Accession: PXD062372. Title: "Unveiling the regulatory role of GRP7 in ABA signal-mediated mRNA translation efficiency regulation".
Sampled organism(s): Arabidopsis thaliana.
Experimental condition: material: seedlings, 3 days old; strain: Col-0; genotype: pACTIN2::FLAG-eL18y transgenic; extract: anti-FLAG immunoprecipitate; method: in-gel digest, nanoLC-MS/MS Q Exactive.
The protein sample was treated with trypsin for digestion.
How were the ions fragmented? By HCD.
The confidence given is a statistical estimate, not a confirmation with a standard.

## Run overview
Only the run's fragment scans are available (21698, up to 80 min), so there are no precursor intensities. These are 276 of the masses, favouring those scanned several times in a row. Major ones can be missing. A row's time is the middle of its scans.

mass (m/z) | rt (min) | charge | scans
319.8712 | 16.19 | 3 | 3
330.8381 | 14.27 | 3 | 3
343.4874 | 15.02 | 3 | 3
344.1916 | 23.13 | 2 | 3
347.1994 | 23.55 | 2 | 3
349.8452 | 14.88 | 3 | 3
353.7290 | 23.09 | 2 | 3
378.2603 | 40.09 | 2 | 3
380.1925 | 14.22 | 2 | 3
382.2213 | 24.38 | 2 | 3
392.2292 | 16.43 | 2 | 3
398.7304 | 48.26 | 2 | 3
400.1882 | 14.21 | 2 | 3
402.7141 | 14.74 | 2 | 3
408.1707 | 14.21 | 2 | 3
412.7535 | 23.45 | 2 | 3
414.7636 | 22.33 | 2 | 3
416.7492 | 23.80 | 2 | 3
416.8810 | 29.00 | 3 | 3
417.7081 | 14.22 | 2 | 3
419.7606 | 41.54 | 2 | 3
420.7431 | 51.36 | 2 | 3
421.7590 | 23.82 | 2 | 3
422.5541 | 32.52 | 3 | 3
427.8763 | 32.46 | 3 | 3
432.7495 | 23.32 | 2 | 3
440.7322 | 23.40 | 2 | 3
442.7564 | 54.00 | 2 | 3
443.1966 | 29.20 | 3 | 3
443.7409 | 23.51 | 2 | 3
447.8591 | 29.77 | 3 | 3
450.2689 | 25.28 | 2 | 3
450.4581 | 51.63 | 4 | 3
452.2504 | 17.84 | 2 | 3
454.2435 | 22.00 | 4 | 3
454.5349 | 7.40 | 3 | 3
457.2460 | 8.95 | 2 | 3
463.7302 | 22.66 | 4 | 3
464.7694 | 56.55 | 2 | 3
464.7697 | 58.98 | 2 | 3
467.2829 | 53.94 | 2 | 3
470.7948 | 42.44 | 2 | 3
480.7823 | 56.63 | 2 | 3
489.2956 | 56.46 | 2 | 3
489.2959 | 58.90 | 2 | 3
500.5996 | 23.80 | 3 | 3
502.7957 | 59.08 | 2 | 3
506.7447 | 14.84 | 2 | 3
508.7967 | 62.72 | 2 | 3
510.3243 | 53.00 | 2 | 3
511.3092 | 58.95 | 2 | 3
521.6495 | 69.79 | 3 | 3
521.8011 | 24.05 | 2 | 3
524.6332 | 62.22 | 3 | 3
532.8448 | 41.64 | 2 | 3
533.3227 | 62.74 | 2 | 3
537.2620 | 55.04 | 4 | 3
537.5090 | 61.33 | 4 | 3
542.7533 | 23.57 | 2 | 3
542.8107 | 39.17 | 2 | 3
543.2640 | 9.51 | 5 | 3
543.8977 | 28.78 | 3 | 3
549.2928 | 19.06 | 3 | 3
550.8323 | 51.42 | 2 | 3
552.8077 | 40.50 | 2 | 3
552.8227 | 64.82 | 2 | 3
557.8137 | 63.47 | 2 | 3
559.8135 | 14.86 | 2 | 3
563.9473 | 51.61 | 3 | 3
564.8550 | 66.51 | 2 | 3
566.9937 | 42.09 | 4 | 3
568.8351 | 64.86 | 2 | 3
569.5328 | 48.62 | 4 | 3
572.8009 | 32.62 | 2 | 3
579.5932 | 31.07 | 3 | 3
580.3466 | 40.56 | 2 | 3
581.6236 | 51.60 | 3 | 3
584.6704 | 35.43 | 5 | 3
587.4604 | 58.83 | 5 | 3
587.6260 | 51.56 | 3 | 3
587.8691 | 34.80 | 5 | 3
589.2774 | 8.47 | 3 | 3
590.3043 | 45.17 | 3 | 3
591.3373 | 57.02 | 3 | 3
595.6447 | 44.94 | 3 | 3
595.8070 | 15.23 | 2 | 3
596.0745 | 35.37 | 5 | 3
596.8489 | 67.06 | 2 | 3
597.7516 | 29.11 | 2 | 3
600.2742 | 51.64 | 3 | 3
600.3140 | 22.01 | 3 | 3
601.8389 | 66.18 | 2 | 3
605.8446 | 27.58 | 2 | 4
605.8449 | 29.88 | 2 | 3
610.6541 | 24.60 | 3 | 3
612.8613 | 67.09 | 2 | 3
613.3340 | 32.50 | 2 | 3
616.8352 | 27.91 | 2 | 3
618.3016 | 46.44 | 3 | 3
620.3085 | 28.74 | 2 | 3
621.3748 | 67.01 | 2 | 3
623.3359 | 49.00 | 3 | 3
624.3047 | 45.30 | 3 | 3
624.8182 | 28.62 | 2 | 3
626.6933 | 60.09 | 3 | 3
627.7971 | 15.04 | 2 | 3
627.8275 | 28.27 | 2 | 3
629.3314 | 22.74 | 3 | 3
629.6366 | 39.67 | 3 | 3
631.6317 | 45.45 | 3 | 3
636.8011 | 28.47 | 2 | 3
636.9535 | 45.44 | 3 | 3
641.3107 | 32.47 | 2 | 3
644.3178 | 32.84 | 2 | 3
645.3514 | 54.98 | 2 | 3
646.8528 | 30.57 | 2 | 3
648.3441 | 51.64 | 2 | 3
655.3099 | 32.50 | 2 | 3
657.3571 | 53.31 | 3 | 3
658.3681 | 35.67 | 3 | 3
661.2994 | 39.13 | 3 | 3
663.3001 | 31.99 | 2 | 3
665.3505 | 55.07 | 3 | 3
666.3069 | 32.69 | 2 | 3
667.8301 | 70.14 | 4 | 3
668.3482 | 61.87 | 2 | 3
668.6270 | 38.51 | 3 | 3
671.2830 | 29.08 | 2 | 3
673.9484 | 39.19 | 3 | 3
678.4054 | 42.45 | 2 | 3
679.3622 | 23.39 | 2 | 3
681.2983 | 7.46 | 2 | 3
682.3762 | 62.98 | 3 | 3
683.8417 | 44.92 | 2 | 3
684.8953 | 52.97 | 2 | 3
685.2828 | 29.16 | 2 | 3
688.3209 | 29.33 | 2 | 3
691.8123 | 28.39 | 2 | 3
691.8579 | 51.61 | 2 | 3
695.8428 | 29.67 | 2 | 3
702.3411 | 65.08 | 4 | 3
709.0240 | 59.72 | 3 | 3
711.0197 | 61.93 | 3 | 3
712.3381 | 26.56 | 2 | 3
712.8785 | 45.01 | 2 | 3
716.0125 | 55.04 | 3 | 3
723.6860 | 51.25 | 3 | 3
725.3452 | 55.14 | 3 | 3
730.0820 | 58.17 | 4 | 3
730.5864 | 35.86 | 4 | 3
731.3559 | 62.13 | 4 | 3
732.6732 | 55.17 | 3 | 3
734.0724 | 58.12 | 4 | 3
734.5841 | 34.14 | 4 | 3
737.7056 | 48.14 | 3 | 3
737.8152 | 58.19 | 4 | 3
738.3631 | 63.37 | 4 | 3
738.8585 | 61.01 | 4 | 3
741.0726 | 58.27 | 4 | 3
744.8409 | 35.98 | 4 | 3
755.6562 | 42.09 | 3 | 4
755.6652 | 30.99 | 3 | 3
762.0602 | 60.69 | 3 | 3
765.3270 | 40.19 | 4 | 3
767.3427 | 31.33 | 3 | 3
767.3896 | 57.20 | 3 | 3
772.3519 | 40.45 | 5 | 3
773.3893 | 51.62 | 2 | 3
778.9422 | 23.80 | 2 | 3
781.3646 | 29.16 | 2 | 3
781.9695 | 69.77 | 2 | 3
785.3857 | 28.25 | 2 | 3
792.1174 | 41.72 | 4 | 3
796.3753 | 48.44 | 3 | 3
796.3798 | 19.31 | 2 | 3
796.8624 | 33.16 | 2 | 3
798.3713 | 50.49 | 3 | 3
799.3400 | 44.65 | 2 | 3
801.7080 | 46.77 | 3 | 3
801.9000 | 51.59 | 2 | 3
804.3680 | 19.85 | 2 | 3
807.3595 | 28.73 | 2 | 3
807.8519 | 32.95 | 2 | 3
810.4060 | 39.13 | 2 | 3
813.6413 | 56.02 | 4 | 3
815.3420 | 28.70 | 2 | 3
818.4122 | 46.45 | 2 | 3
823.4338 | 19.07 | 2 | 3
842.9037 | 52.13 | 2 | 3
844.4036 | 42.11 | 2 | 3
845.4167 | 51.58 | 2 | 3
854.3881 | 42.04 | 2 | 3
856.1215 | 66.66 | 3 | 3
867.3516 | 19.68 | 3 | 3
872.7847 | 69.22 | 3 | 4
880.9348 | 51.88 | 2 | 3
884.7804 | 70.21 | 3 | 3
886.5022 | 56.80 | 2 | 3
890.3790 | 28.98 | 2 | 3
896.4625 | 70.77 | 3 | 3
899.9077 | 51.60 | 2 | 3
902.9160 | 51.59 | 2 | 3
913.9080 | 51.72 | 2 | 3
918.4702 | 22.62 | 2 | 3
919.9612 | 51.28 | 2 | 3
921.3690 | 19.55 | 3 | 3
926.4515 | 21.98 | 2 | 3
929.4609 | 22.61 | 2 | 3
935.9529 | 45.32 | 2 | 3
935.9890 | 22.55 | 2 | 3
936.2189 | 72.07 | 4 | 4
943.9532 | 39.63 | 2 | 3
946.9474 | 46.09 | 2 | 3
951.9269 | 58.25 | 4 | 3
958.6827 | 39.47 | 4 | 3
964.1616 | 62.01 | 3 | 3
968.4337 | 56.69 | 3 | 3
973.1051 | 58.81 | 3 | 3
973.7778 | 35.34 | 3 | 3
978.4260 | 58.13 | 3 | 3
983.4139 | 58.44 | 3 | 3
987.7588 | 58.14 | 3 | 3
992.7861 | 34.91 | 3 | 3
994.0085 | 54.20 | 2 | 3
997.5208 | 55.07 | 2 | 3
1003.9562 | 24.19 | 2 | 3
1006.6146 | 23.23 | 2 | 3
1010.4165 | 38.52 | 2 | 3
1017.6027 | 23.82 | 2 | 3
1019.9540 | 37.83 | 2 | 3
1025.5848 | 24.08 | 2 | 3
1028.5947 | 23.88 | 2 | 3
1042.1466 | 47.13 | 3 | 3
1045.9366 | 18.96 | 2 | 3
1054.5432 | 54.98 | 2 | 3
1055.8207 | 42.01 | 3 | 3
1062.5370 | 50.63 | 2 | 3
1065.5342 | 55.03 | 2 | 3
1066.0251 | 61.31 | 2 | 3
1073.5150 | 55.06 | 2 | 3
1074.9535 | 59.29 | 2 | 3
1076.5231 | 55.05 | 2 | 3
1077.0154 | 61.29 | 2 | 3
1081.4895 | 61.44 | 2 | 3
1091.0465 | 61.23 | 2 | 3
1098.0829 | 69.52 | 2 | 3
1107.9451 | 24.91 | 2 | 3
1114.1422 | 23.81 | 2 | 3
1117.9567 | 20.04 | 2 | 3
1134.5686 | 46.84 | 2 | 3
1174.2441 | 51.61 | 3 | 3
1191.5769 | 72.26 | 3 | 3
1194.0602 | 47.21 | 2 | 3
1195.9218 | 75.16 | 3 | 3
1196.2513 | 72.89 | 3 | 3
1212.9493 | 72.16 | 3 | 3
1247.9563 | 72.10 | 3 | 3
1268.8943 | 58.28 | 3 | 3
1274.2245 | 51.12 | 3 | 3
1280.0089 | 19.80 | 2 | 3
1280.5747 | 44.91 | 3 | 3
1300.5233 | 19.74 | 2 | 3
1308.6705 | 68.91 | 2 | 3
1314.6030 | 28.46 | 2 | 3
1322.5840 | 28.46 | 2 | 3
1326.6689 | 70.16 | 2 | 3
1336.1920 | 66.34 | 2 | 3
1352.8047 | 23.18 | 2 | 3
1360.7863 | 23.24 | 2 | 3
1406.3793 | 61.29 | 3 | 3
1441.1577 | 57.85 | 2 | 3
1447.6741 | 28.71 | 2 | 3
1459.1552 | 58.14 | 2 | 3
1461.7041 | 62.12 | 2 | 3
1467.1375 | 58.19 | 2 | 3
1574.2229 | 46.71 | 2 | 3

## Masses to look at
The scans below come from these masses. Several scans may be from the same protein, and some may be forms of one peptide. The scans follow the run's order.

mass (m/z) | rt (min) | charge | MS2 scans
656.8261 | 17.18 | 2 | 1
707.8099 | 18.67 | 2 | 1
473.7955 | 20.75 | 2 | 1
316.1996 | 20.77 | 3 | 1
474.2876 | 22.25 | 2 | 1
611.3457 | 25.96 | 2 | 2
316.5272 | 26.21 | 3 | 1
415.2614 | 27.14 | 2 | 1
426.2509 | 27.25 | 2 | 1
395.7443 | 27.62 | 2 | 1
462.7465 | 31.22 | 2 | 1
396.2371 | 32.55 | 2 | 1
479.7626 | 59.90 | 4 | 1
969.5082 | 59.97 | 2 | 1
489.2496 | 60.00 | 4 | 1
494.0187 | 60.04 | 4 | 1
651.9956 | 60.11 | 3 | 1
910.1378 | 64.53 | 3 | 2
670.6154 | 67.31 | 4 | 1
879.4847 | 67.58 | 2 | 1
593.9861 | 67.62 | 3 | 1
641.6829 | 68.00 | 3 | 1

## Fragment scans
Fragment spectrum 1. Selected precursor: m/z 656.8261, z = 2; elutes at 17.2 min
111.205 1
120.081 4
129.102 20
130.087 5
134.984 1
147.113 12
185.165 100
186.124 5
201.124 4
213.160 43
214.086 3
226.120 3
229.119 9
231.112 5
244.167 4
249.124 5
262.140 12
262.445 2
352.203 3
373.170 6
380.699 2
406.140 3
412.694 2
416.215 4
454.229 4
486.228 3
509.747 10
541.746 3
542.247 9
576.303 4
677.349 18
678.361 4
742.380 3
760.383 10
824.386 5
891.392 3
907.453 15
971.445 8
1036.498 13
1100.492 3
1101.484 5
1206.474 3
Peptide matches:
1) LVEFM(ox)TGKEDK (99%)
Protein: Large ribosomal subunit protein eL18y (RPL18B, P42791)
Matched peaks: 147.113 y1, 262.140 y2, 576.303 y5, 677.349 y6, 824.386 y7, 412.694 y7++, 971.445 y8, 486.228 y8++, 1100.492 y9, 213.160 b2, 129.102 y1-H2O, 130.087 y1-NH3, 373.170 y3-H2O, 760.383 y7-CH4SO, 380.699 y7-CH4SO++, 907.453 y8-CH4SO, 454.229 y8-CH4SO++, 1036.498 y9-CH4SO, 541.746 y9-H2O++, 185.165 a2, 186.124 internal GK, 201.124 internal VE-CO, 229.119 internal VE, 416.215 internal TGKE, 120.081 immonium F

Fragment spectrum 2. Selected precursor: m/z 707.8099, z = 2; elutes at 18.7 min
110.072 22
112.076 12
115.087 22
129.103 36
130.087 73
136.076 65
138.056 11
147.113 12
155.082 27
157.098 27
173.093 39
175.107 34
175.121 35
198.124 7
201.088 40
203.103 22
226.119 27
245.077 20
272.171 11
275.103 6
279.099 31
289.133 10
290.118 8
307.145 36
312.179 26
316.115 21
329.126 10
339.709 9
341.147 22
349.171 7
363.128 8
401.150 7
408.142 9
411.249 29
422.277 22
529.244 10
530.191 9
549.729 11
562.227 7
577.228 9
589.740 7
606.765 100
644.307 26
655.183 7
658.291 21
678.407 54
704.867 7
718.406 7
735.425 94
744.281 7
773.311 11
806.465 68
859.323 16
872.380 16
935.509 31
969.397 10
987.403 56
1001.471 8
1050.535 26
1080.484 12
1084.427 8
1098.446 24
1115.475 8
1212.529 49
Peptide matches:
1) TTPQDVDESIC(cam)K, carrying a sodium ion in place of a proton (+21.982 Da) at an undetermined site (90%)
Protein: Small ribosomal subunit protein uS15z (RPS13A, P59223)
Matched peaks: 147.113 y1, 307.145 y2, 658.291 y5, 773.311 y6, 872.380 y7, 987.403 y8, 1115.475 y9, 1212.529 y10, 606.765 y10++, 203.103 b2, 129.103 y1-H2O, 130.087 y1-NH3, 289.133 y2-H2O, 290.118 y2-NH3, 969.397 y8-H2O, 1098.446 y9-NH3, 549.729 y9-NH3++, 175.107 a2, 341.147 internal PQD

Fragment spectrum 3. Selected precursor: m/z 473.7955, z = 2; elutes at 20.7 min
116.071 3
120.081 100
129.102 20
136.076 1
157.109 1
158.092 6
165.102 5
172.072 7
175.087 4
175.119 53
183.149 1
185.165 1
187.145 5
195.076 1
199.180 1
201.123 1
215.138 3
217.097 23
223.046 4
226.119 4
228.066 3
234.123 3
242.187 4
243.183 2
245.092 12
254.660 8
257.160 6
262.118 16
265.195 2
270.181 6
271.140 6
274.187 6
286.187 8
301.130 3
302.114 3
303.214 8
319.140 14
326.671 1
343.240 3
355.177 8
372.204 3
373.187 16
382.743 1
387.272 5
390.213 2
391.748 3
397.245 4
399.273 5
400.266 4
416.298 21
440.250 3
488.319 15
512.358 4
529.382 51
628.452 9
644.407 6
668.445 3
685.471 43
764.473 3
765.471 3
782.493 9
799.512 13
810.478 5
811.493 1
Peptide matches:
1) FNGVILKR (99%)
Protein: Large ribosomal subunit protein eL18y (RPL18B, P42791)
Matched peaks: 175.119 y1, 303.214 y2, 416.298 y3, 529.382 y4, 265.195 y4++, 628.452 y5, 685.471 y6, 343.240 y6++, 799.512 y7, 400.266 y7++, 262.118 b2, 319.140 b3, 157.109 y1-H2O, 158.092 y1-NH3, 286.187 y2-NH3, 399.273 y3-NH3, 512.358 y4-NH3, 668.445 y6-NH3, 782.493 y7-NH3, 391.748 y7-NH3++, 245.092 b2-NH3, 301.130 b3-H2O, 302.114 b3-NH3, 234.123 a2, 172.072 internal NG, 242.187 internal LK, 270.181 internal GVI, 271.140 internal NGV, 120.081 immonium F

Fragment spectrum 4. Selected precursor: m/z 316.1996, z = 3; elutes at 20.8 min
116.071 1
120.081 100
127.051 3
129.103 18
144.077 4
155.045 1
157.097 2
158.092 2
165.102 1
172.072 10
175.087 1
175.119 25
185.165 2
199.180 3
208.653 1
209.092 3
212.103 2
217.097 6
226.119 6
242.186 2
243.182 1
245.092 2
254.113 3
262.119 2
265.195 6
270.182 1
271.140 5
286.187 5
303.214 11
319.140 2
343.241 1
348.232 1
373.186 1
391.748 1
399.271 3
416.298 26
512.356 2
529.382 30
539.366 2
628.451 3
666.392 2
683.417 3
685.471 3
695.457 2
Same neutral mass as scan 3, in a different charge state and at about the same time. Recurring here: scan 3's y1, y2, y3, y4, y4++, y5, y6 and y6++.
Peptide matches:
1) FNGVILKR (99%)
Protein: Large ribosomal subunit protein eL18y (RPL18B, P42791)
Matched peaks: 175.119 y1, 303.214 y2, 416.298 y3, 208.653 y3++, 529.382 y4, 265.195 y4++, 628.451 y5, 685.471 y6, 343.241 y6++, 262.119 b2, 319.140 b3, 158.092 y1-NH3, 286.187 y2-NH3, 399.271 y3-NH3, 512.356 y4-NH3, 391.748 y7-NH3++, 245.092 b2-NH3, 129.103 internal GV-CO, 144.077 internal NG-CO, 157.097 internal GV, 172.072 internal NG, 242.186 internal LK, 270.182 internal GVI, 271.140 internal NGV, 120.081 immonium F

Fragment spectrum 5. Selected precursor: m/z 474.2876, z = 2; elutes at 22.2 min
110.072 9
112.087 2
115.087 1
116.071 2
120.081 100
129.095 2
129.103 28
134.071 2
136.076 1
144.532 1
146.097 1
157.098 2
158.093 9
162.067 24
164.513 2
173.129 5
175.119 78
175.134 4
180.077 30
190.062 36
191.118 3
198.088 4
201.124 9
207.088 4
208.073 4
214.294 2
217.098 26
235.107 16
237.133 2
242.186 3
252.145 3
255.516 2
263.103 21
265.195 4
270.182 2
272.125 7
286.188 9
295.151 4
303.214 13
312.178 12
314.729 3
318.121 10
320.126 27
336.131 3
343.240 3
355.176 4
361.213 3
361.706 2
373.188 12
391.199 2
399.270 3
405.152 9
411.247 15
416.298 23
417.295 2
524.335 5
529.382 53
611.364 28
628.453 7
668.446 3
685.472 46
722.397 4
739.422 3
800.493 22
Compared with scan 4, this peptide measures about 0.98 Da heavier. Shared peaks include that scan's y1, y2, y3, y4, y4++, y5, y6 and y6++. Shifted by that mass: that scan's b2 to 263.103, b3 to 320.126.
Peptide matches:
1) FN(deam)GVILKR (99%)
Protein: Large ribosomal subunit protein eL18y (RPL18B, P42791)
Matched peaks: 175.119 y1, 303.214 y2, 416.298 y3, 529.382 y4, 265.195 y4++, 628.453 y5, 314.729 y5++, 685.472 y6, 343.240 y6++, 800.493 y7, 263.103 b2, 320.126 b3, 158.093 y1-NH3, 286.188 y2-NH3, 399.270 y3-NH3, 668.446 y6-NH3, 235.107 a2, 129.103 internal GV-CO, 157.098 internal GV, 242.186 internal LK, 270.182 internal GVI, 272.125 internal N(deam)GV, 112.087 immonium R-NH3, 120.081 immonium F

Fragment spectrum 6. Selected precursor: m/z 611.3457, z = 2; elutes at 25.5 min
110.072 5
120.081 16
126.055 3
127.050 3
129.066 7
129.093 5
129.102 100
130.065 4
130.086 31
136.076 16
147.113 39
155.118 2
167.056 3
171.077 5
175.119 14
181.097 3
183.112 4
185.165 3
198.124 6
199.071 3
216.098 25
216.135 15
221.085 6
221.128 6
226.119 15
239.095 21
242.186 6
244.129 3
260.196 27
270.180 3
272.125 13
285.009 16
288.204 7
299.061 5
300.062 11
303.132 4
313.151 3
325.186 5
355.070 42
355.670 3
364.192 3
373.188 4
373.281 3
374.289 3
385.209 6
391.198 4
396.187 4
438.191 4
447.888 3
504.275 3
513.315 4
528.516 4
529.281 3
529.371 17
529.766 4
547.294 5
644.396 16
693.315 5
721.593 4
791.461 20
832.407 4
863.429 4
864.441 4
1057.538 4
Peptide matches:
1) TNSKFN(deam)GVILK (99%)
Protein: Large ribosomal subunit protein eL18y (RPL18B, P42791)
Matched peaks: 147.113 y1, 260.196 y2, 373.281 y3, 529.371 y5, 644.396 y6, 791.461 y7, 216.098 b2, 303.132 b3, 693.315 b6, 129.102 y1-H2O, 130.086 y1-NH3, 242.186 y2-H2O, 199.071 b2-NH3, 529.281 b10-H2O++, 270.180 internal GVI, 272.125 internal N(deam)GV, 385.209 internal N(deam)GVI, 391.198 internal KFN(deam), 120.081 immonium F

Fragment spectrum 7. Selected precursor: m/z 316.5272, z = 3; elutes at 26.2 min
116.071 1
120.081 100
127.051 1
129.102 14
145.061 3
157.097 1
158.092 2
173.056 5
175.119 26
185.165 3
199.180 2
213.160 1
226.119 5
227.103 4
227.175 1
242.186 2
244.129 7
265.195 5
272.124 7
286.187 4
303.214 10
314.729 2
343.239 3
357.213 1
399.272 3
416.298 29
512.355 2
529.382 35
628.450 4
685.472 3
Same neutral mass as scan 5, in a different charge state, but 4 min later. Recurring here: scan 5's y2, y3, y4, y4++, y5, y5++, y6 and y6++.
Peptide matches:
1) FN(deam)GVILKR (98%)
Protein: Large ribosomal subunit protein eL18y (RPL18B, P42791)
Matched peaks: 175.119 y1, 303.214 y2, 416.298 y3, 529.382 y4, 265.195 y4++, 628.450 y5, 314.729 y5++, 685.472 y6, 343.239 y6++, 158.092 y1-NH3, 286.187 y2-NH3, 399.272 y3-NH3, 512.355 y4-NH3, 129.102 internal GV-CO, 145.061 internal N(deam)G-CO, 157.097 internal GV, 173.056 internal N(deam)G, 185.165 internal VI-CO, 199.180 internal IL-CO, 213.160 internal VI, 227.175 internal IL, 242.186 internal LK, 272.124 internal N(deam)GV, 120.081 immonium F

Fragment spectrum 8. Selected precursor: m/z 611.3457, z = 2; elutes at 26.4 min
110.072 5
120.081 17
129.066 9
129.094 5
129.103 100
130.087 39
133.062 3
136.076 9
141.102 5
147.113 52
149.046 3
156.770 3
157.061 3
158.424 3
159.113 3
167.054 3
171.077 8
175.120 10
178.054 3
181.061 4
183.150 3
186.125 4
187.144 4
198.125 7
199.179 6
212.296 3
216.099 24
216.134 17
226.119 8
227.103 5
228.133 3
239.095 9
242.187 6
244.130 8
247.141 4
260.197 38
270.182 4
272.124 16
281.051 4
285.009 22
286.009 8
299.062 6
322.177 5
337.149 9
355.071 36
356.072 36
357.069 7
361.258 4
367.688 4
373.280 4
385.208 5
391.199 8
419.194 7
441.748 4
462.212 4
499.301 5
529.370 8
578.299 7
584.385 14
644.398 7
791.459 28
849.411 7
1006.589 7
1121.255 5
The same precursor as scan 6. The peaks in common include scan 6's b2, y1, y2, y3, y5, y6 and y7.
Peptide matches:
1) TNSKFN(deam)GVILK (99%)
Protein: Large ribosomal subunit protein eL18y (RPL18B, P42791)
Matched peaks: 147.113 y1, 260.197 y2, 373.280 y3, 529.370 y5, 644.398 y6, 791.459 y7, 1006.589 y9, 216.099 b2, 578.299 b5, 849.411 b8, 129.103 y1-H2O, 130.087 y1-NH3, 242.187 y2-H2O, 270.182 internal GVI, 272.124 internal N(deam)GV, 385.208 internal N(deam)GVI, 391.199 internal KFN(deam), 419.194 internal FN(deam)GV, 120.081 immonium F

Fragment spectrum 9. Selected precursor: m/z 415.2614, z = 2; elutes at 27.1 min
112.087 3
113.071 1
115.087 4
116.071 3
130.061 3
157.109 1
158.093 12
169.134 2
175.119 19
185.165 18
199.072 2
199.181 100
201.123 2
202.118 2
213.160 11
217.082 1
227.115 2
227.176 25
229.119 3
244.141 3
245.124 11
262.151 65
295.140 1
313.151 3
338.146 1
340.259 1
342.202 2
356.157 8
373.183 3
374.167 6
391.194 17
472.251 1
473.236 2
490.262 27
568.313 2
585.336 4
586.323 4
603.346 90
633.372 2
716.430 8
Peptide matches:
1) LILVESR (99%)
Protein: Small ribosomal subunit protein uS15z (RPS13A, P59223) (or a close relative)
Matched peaks: 175.119 y1, 262.151 y2, 391.194 y3, 490.262 y4, 603.346 y5, 716.430 y6, 227.176 b2, 340.259 b3, 157.109 y1-H2O, 158.093 y1-NH3, 244.141 y2-H2O, 245.124 y2-NH3, 373.183 y3-H2O, 374.167 y3-NH3, 472.251 y4-H2O, 473.236 y4-NH3, 585.336 y5-H2O, 586.323 y5-NH3, 199.181 a2, 185.165 internal LV-CO, 199.072 internal ES-H2O, 201.123 internal VE-CO, 213.160 internal LV, 217.082 internal ES, 229.119 internal VE, 342.202 internal LVE, 112.087 immonium R-NH3

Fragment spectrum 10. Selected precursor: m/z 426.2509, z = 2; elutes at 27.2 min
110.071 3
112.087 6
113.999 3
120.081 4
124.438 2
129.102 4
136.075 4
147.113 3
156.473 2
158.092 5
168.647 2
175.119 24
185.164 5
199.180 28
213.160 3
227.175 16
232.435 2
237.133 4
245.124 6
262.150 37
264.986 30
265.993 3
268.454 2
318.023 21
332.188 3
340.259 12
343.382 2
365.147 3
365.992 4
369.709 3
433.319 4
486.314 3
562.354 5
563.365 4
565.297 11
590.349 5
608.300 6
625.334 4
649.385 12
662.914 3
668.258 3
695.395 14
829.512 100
Compared with scan 9, the neutral mass is about 21.98 Da heavier. Shared peaks include that scan's b2, b3, y1 and y2.
Peptide matches:
1) LILVESR plus a sodium ion in place of a proton (+21.982 Da), site not determined (90%)
Protein: Small ribosomal subunit protein uS15z (RPS13A, P59223) (or a close relative)
Matched peaks: 175.119 y1, 262.150 y2, 369.709 y6++, 227.175 b2, 340.259 b3, 590.349 b5, 158.092 y1-NH3, 245.124 y2-NH3, 608.300 y5-NH3, 199.180 a2, 562.354 a5, 112.087 immonium R-NH3

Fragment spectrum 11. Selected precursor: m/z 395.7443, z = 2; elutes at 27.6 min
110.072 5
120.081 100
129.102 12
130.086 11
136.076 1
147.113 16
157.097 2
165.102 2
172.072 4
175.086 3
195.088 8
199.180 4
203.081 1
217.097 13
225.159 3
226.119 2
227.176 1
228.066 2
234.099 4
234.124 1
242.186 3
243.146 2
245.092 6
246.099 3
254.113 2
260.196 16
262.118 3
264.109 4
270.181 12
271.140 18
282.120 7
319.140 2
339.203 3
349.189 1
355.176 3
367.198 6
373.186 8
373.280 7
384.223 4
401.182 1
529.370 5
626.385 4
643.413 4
Against scan 3, the neutral mass is about 156.10 Da lighter. Shared peaks include scan 3's b2 and b3. Shifted by that mass: scan 3's y2 to 147.113 (y1 here), y3 to 260.196 (y2 here), y4 to 373.280 (y3 here), y6 to 529.370 (y5 here), y7 to 643.413 (y6 here).
Peptide matches:
1) FNGVILK (99%)
Protein: Large ribosomal subunit protein eL18y (RPL18B, P42791)
Matched peaks: 147.113 y1, 260.196 y2, 373.280 y3, 529.370 y5, 643.413 y6, 262.118 b2, 319.140 b3, 129.102 y1-H2O, 130.086 y1-NH3, 242.186 y2-H2O, 626.385 y6-NH3, 245.092 b2-NH3, 401.182 b4-NH3, 234.124 a2, 157.097 internal GV, 172.072 internal NG, 199.180 internal IL-CO, 227.176 internal IL, 270.181 internal GVI, 271.140 internal NGV, 384.223 internal NGVI, 120.081 immonium F

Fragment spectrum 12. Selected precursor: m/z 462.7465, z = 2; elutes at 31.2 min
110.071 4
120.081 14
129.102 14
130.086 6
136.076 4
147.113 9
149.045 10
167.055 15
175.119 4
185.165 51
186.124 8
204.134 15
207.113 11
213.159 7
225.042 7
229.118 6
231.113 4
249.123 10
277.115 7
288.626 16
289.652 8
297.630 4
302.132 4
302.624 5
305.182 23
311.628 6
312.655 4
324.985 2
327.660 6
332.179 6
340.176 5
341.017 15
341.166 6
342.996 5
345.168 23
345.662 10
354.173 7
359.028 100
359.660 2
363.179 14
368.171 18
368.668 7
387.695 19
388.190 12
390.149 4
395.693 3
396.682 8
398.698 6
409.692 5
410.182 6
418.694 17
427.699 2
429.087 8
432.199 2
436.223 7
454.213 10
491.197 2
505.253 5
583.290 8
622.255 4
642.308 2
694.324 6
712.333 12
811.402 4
Relative to scan 1, this peptide measures about 388.16 Da lighter. The peaks in common include that scan's b2 and y1. Moved by the same mass: that scan's y7 to 436.223 (y4 here), y8 to 583.290 (y5 here), y9 to 712.333 (y6 here).
Peptide matches:
1) LVEFMTGK (99%)
Protein: Large ribosomal subunit protein eL18y (RPL18B, P42791) (or a close relative)
Matched peaks: 147.113 y1, 204.134 y2, 305.182 y3, 436.223 y4, 583.290 y5, 712.333 y6, 811.402 y7, 213.159 b2, 129.102 y1-H2O, 130.086 y1-NH3, 186.124 y2-H2O, 694.324 y6-H2O, 185.165 a2, 120.081 immonium F

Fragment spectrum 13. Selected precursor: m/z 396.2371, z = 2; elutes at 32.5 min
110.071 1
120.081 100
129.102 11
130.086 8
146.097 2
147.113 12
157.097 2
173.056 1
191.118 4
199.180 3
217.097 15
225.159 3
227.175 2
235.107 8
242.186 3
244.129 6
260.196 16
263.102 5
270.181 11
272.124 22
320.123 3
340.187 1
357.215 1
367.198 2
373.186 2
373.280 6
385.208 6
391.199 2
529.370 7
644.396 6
Relative to scan 11, this peptide measures about 0.99 Da heavier. Recurring here: scan 11's y1, y2, y3 and y5. Shifted by that mass: scan 11's b2 to 263.102, b3 to 320.123, y6 to 644.396.
Peptide matches:
1) FN(deam)GVILK (99%)
Protein: Large ribosomal subunit protein eL18y (RPL18B, P42791)
Matched peaks: 147.113 y1, 260.196 y2, 373.280 y3, 529.370 y5, 644.396 y6, 263.102 b2, 320.123 b3, 129.102 y1-H2O, 130.086 y1-NH3, 242.186 y2-H2O, 235.107 a2, 157.097 internal GV, 173.056 internal N(deam)G, 199.180 internal IL-CO, 227.175 internal IL, 270.181 internal GVI, 272.124 internal N(deam)GV, 385.208 internal N(deam)GVI, 120.081 immonium F

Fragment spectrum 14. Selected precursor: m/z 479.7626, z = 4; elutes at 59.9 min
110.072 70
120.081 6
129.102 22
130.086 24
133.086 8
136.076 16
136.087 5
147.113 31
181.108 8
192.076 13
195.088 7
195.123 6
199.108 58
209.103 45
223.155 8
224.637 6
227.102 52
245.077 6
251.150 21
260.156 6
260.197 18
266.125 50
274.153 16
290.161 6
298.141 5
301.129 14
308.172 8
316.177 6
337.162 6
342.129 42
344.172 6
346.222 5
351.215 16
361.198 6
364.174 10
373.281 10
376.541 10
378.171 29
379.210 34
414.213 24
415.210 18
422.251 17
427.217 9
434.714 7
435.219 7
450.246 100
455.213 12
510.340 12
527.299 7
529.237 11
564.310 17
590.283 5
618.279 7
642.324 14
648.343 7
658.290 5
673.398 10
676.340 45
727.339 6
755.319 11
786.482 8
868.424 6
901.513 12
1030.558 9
Peptide matches:
1) AHGLAPEIPEDLYHLIK (99%)
Protein: Small ribosomal subunit protein uS15z (RPS13A, P59223) (or a close relative)
Matched peaks: 147.113 y1, 260.197 y2, 373.281 y3, 510.340 y4, 673.398 y5, 786.482 y6, 901.513 y7, 1030.558 y8, 564.310 y9++, 376.541 y9+++, 209.103 b2, 266.125 b3, 379.210 b4, 450.246 b5, 274.153 b6++, 676.340 b7, 129.102 y1-H2O, 130.086 y1-NH3, 361.198 b4-H2O, 181.108 a2, 351.215 a4, 422.251 a5, 648.343 a7, 195.088 internal HG, 199.108 internal PE-CO, 223.155 internal HL-CO, 227.102 internal PE, 245.077 internal ED, 251.150 internal HL, 298.141 internal APE, 301.129 internal YH, 308.172 internal HGL, 342.129 internal PED, 414.213 internal LYH, 455.213 internal IPED, 527.299 internal LYHL, 529.237 internal DLYH, 618.279 internal PEDLY, 110.072 immonium H, 136.076 immonium Y

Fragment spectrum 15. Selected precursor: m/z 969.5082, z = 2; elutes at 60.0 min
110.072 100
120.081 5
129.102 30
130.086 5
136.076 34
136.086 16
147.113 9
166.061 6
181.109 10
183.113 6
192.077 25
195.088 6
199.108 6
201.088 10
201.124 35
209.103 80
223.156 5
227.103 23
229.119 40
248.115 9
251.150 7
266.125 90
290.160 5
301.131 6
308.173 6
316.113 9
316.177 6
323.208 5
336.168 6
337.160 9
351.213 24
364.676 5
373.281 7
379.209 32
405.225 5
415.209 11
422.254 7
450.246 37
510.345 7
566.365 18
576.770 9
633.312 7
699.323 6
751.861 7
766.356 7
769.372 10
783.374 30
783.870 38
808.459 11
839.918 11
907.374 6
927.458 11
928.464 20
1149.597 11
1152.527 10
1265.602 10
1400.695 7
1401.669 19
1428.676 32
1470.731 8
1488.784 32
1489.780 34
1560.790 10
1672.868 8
Compared with scan 14, this peptide measures about 21.98 Da heavier. The peaks in common include that scan's b2, b3, b4, b5, y1, y3 and y4.
Peptide matches:
1) AHGLAPEIPEDLYHLIK and a sodium ion in place of a proton (+21.982 Da), position not fixed by the fragments (90%)
Protein: Small ribosomal subunit protein uS15z (RPS13A, P59223) (or a close relative)
Matched peaks: 147.113 y1, 373.281 y3, 510.345 y4, 1149.597 y9, 1488.784 y12, 1672.868 y14, 209.103 b2, 266.125 b3, 379.209 b4, 450.246 b5, 1152.527 b11, 576.770 b11++, 1265.602 b12, 633.312 b12++, 1428.676 b13, 783.374 b14++, 839.918 b15++, 129.102 y1-H2O, 130.086 y1-NH3, 248.115 b3-H2O, 181.109 a2, 351.213 a4, 422.254 a5, 195.088 internal HG, 199.108 internal PE-CO, 201.124 internal DL-CO, 223.156 internal HL-CO, 227.103 internal PE, 229.119 internal DL, 251.150 internal HL, 301.131 internal YH, 308.173 internal HGL, 110.072 immonium H, 136.076 immonium Y, 783.870 b14++ isotope, 1489.780 y12 isotope

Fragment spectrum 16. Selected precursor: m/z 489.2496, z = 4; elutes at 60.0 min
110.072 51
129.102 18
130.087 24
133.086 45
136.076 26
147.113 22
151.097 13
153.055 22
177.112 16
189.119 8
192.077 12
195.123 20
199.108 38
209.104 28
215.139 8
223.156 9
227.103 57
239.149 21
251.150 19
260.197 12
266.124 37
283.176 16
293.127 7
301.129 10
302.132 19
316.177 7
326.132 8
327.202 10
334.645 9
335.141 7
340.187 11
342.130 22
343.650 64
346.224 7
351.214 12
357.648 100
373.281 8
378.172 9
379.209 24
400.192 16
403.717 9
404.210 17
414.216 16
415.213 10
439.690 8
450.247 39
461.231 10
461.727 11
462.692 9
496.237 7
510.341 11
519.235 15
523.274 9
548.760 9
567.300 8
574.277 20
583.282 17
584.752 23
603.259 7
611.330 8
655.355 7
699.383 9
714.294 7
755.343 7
Relative to scan 14, this peptide measures about 37.95 Da heavier. Recurring here: scan 14's b2, b3, b4, b5, y1, y2, y3 and y4. Moved by the same mass: scan 14's b7 to 714.294.
Peptide matches:
1) AHGLAPEIPEDLYHLIK plus a calcium ion in place of two protons (+37.947 Da), site not determined (90%)
Protein: Small ribosomal subunit protein uS15z (RPS13A, P59223) (or a close relative)
Matched peaks: 147.113 y1, 260.197 y2, 373.281 y3, 510.341 y4, 209.104 b2, 266.124 b3, 379.209 b4, 450.247 b5, 714.294 b7, 357.648 b7++, 584.752 b11++, 129.102 y1-H2O, 130.087 y1-NH3, 351.214 a4, 340.187 internal IPE, 342.130 internal PED, 414.216 internal LYH, 110.072 immonium H, 136.076 immonium Y

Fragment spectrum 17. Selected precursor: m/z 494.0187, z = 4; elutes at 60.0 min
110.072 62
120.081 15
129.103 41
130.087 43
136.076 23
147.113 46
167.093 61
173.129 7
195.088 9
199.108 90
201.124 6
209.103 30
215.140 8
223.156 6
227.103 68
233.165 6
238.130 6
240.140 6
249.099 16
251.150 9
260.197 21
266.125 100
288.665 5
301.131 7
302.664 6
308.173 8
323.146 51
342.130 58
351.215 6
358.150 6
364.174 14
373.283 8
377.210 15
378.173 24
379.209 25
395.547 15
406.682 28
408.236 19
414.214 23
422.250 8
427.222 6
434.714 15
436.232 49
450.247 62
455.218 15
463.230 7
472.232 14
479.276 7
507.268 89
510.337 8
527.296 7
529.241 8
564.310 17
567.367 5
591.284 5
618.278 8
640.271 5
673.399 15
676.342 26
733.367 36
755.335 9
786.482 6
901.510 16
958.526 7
Peptide matches:
1) (cam)-AHGLAPEIPEDLYHLIK (40%)
2) AH(cam)GLAPEIPEDLYHLIK (30%)
Protein: Small ribosomal subunit protein uS15z (RPS13A, P59223) (or a close relative), if the peptide is right
Matched peaks under the best match: 147.113 y1, 260.197 y2, 373.283 y3, 510.337 y4, 673.399 y5, 786.482 y6, 901.510 y7, 564.310 y9++, 266.125 b2, 323.146 b3, 436.232 b4, 507.268 b5, 302.664 b6++, 733.367 b7, 129.103 y1-H2O, 130.087 y1-NH3, 238.130 a2, 408.236 a4, 479.276 a5, 167.093 internal HG-CO, 195.088 internal HG, 199.108 internal PE-CO, 223.156 internal HL-CO, 227.103 internal PE, 251.150 internal HL, 301.131 internal YH, 308.173 internal HGL, 342.130 internal PED, 379.209 internal HGLA, 414.214 internal LYH, 527.296 internal LYHL, 529.241 internal DLYH, 618.278 internal PEDLY, 755.335 internal PEDLYH, 110.072 immonium H, 136.076 immonium Y

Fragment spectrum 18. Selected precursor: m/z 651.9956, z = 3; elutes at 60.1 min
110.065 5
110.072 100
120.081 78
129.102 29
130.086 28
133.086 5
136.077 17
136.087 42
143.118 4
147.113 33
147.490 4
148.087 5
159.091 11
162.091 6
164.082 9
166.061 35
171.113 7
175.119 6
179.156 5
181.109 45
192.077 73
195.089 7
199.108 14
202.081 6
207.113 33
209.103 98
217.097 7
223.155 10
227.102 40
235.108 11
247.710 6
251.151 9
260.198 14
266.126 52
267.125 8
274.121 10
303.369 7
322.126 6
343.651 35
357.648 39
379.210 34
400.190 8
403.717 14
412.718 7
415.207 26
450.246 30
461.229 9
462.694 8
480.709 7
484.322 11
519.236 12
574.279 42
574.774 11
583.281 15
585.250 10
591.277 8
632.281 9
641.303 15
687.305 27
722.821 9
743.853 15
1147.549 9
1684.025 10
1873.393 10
Same neutral mass as scan 16, at another charge and at about the same time. Shared peaks include scan 16's b2, b3, b4, b5, b7++, y1 and y2.
Peptide matches:
1) AHGLAPEIPEDLYHLIK + a calcium ion in place of two protons (+37.947 Da) (site open) (90%)
Protein: Small ribosomal subunit protein uS15z (RPS13A, P59223) (or a close relative)
Matched peaks: 147.113 y1, 260.198 y2, 209.103 b2, 266.126 b3, 379.210 b4, 450.246 b5, 357.648 b7++, 722.821 b13++, 129.102 y1-H2O, 130.086 y1-NH3, 632.281 b12-H2O++, 181.109 a2, 143.118 internal GL-CO, 171.113 internal GL, 195.089 internal HG, 199.108 internal PE-CO, 223.155 internal HL-CO, 227.102 internal PE, 251.151 internal HL, 110.072 immonium H, 136.077 immonium Y

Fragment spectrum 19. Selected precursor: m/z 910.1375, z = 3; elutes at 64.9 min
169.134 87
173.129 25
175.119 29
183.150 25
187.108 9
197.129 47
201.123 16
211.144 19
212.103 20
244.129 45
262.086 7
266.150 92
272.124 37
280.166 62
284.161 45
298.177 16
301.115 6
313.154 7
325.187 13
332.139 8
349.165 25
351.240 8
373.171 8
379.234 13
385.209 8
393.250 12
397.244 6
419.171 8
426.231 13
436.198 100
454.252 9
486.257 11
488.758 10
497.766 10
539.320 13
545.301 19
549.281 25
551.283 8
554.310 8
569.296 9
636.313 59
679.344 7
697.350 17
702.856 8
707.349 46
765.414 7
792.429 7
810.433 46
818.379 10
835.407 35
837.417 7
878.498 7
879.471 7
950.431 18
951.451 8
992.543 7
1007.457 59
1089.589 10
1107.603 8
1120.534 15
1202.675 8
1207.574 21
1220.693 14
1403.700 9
Peptide matches: not identified

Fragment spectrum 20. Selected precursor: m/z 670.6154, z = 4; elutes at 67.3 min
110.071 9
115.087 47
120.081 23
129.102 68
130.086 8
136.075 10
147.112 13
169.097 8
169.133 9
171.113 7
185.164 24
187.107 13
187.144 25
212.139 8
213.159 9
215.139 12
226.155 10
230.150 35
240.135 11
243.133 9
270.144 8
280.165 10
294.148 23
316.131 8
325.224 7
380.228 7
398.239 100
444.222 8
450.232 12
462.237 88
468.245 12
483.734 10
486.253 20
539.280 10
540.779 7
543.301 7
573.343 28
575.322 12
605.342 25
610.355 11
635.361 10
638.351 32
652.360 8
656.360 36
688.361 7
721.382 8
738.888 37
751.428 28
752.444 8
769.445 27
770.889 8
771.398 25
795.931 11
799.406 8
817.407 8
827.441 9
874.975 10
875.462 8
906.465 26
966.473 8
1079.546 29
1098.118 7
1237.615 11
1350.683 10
Peptide matches:
1) EDKIAVLVGTITDDLRVHEIPAM(ox)K (90%)
Protein: Large ribosomal subunit protein eL18y (RPL18B, P42791)
Matched peaks: 147.112 y1, 294.148 y2, 462.237 y4, 575.322 y5, 605.342 y10++, 770.889 y13++, 827.441 y14++, 906.465 y16++, 486.253 b4, 656.360 b6, 769.445 b7, 129.102 y1-H2O, 130.086 y1-NH3, 230.150 y2-CH4SO, 398.239 y4-CH4SO, 573.343 y10-CH4SO++, 738.888 y13-CH4SO++, 468.245 b4-H2O, 539.280 b5-H2O, 270.144 b5-H2O++, 638.351 b6-H2O, 751.428 b7-H2O, 316.131 internal PAM(ox), 110.071 immonium H

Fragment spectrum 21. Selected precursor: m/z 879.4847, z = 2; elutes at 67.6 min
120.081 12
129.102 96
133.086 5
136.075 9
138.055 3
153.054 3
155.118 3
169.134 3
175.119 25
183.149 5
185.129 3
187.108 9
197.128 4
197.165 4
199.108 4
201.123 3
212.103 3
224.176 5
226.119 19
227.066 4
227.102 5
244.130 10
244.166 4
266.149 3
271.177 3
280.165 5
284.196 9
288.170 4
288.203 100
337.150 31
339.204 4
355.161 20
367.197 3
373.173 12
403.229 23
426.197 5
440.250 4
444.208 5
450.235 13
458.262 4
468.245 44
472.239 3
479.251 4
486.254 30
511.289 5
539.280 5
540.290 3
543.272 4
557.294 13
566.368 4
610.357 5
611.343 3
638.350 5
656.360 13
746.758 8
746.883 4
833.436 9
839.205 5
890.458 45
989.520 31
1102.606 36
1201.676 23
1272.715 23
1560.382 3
Peptide matches:
1) EDKIAVLVGTITDDLR (99%)
Protein: Large ribosomal subunit protein eL18y (RPL18B, P42791)
Matched peaks: 175.119 y1, 288.203 y2, 403.229 y3, 833.436 y7, 890.458 y8, 989.520 y9, 1102.606 y10, 1201.676 y11, 1272.715 y12, 373.173 b3, 486.254 b4, 557.294 b5, 656.360 b6, 271.177 y2-NH3, 227.066 b2-H2O, 355.161 b3-H2O, 468.245 b4-H2O, 539.280 b5-H2O, 638.350 b6-H2O, 458.262 a4, 185.129 internal IA, 244.130 internal DK, 284.196 internal IAV

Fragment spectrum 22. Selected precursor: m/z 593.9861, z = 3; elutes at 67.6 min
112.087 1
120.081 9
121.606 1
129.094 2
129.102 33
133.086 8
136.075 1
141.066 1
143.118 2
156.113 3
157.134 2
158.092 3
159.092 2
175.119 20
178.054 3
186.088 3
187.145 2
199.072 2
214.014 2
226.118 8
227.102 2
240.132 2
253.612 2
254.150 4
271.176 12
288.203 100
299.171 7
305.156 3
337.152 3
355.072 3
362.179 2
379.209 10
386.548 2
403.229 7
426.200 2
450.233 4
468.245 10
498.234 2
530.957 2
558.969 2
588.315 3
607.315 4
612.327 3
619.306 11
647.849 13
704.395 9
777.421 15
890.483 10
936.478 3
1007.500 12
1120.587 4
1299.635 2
Peptide matches: unknown

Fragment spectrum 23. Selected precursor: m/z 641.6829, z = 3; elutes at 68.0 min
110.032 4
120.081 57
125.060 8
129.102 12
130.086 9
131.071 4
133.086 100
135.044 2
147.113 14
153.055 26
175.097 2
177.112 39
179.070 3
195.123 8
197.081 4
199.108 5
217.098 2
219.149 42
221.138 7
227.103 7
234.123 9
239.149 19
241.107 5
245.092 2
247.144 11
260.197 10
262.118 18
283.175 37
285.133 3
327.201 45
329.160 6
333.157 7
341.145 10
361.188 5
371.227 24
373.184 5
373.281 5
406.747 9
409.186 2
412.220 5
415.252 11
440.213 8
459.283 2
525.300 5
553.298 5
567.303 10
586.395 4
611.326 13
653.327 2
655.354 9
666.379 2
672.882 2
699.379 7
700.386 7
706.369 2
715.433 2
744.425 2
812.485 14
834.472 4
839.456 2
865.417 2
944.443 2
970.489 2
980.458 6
Peptide matches: no peptide assigned

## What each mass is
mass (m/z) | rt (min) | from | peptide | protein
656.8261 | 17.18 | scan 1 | LVEFM(ox)TGKEDK | RPL18B
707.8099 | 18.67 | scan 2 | TTPQDVDESIC(cam)K with a sodium ion in place of a proton (+21.982 Da) (unlocalised) | RPS13A
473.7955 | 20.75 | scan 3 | FNGVILKR | RPL18B
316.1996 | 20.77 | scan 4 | FNGVILKR | RPL18B
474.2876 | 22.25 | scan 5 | FN(deam)GVILKR | RPL18B
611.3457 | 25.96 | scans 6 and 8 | TNSKFN(deam)GVILK | RPL18B
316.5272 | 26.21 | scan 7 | FN(deam)GVILKR | RPL18B
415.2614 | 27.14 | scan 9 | LILVESR | RPS13A (or a close relative)
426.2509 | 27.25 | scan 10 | LILVESR with a sodium ion in place of a proton (+21.982 Da); the site is not settled | RPS13A (or a close relative)
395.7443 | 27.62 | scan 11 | FNGVILK | RPL18B
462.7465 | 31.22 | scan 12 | LVEFMTGK | RPL18B (or a close relative)
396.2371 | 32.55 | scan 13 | FN(deam)GVILK | RPL18B
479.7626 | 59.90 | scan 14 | AHGLAPEIPEDLYHLIK | RPS13A (or a close relative)
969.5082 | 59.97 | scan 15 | AHGLAPEIPEDLYHLIK and a sodium ion in place of a proton (+21.982 Da), position not fixed by the fragments | RPS13A (or a close relative)
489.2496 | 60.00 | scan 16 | AHGLAPEIPEDLYHLIK and a calcium ion in place of two protons (+37.947 Da), position not fixed by the fragments | RPS13A (or a close relative)
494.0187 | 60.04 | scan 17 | (cam)-AHGLAPEIPEDLYHLIK (only a guess) | RPS13A (or a close relative), if the peptide is right
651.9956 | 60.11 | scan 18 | AHGLAPEIPEDLYHLIK + a calcium ion in place of two protons (+37.947 Da) (site open) | RPS13A (or a close relative)
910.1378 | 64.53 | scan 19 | not assigned | -
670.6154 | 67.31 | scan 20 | EDKIAVLVGTITDDLRVHEIPAM(ox)K | RPL18B
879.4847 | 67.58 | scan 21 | EDKIAVLVGTITDDLR | RPL18B
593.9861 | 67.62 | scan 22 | not assigned | -
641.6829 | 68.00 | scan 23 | not assigned | -

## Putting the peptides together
- Scans 1, 3, 4, 5, 6, 7, 8, 11, 12, 13, 20 and 21: 7 peptides of Large ribosomal subunit protein eL18y (RPL18B, P42791). These scans cover residues 40-51 and 67-98 of its 187 residues. 1 of the peptides could also come from a close relative.
- Scans 2, 9, 10, 14, 15, 16 and 18: 3 peptides of Small ribosomal subunit protein uS15z (RPS13A, P59223). These scans cover residues 28-39, 77-93 and 115-121 of its 151 residues. 2 of the peptides could also come from a close relative. Scan 17 may belong here too.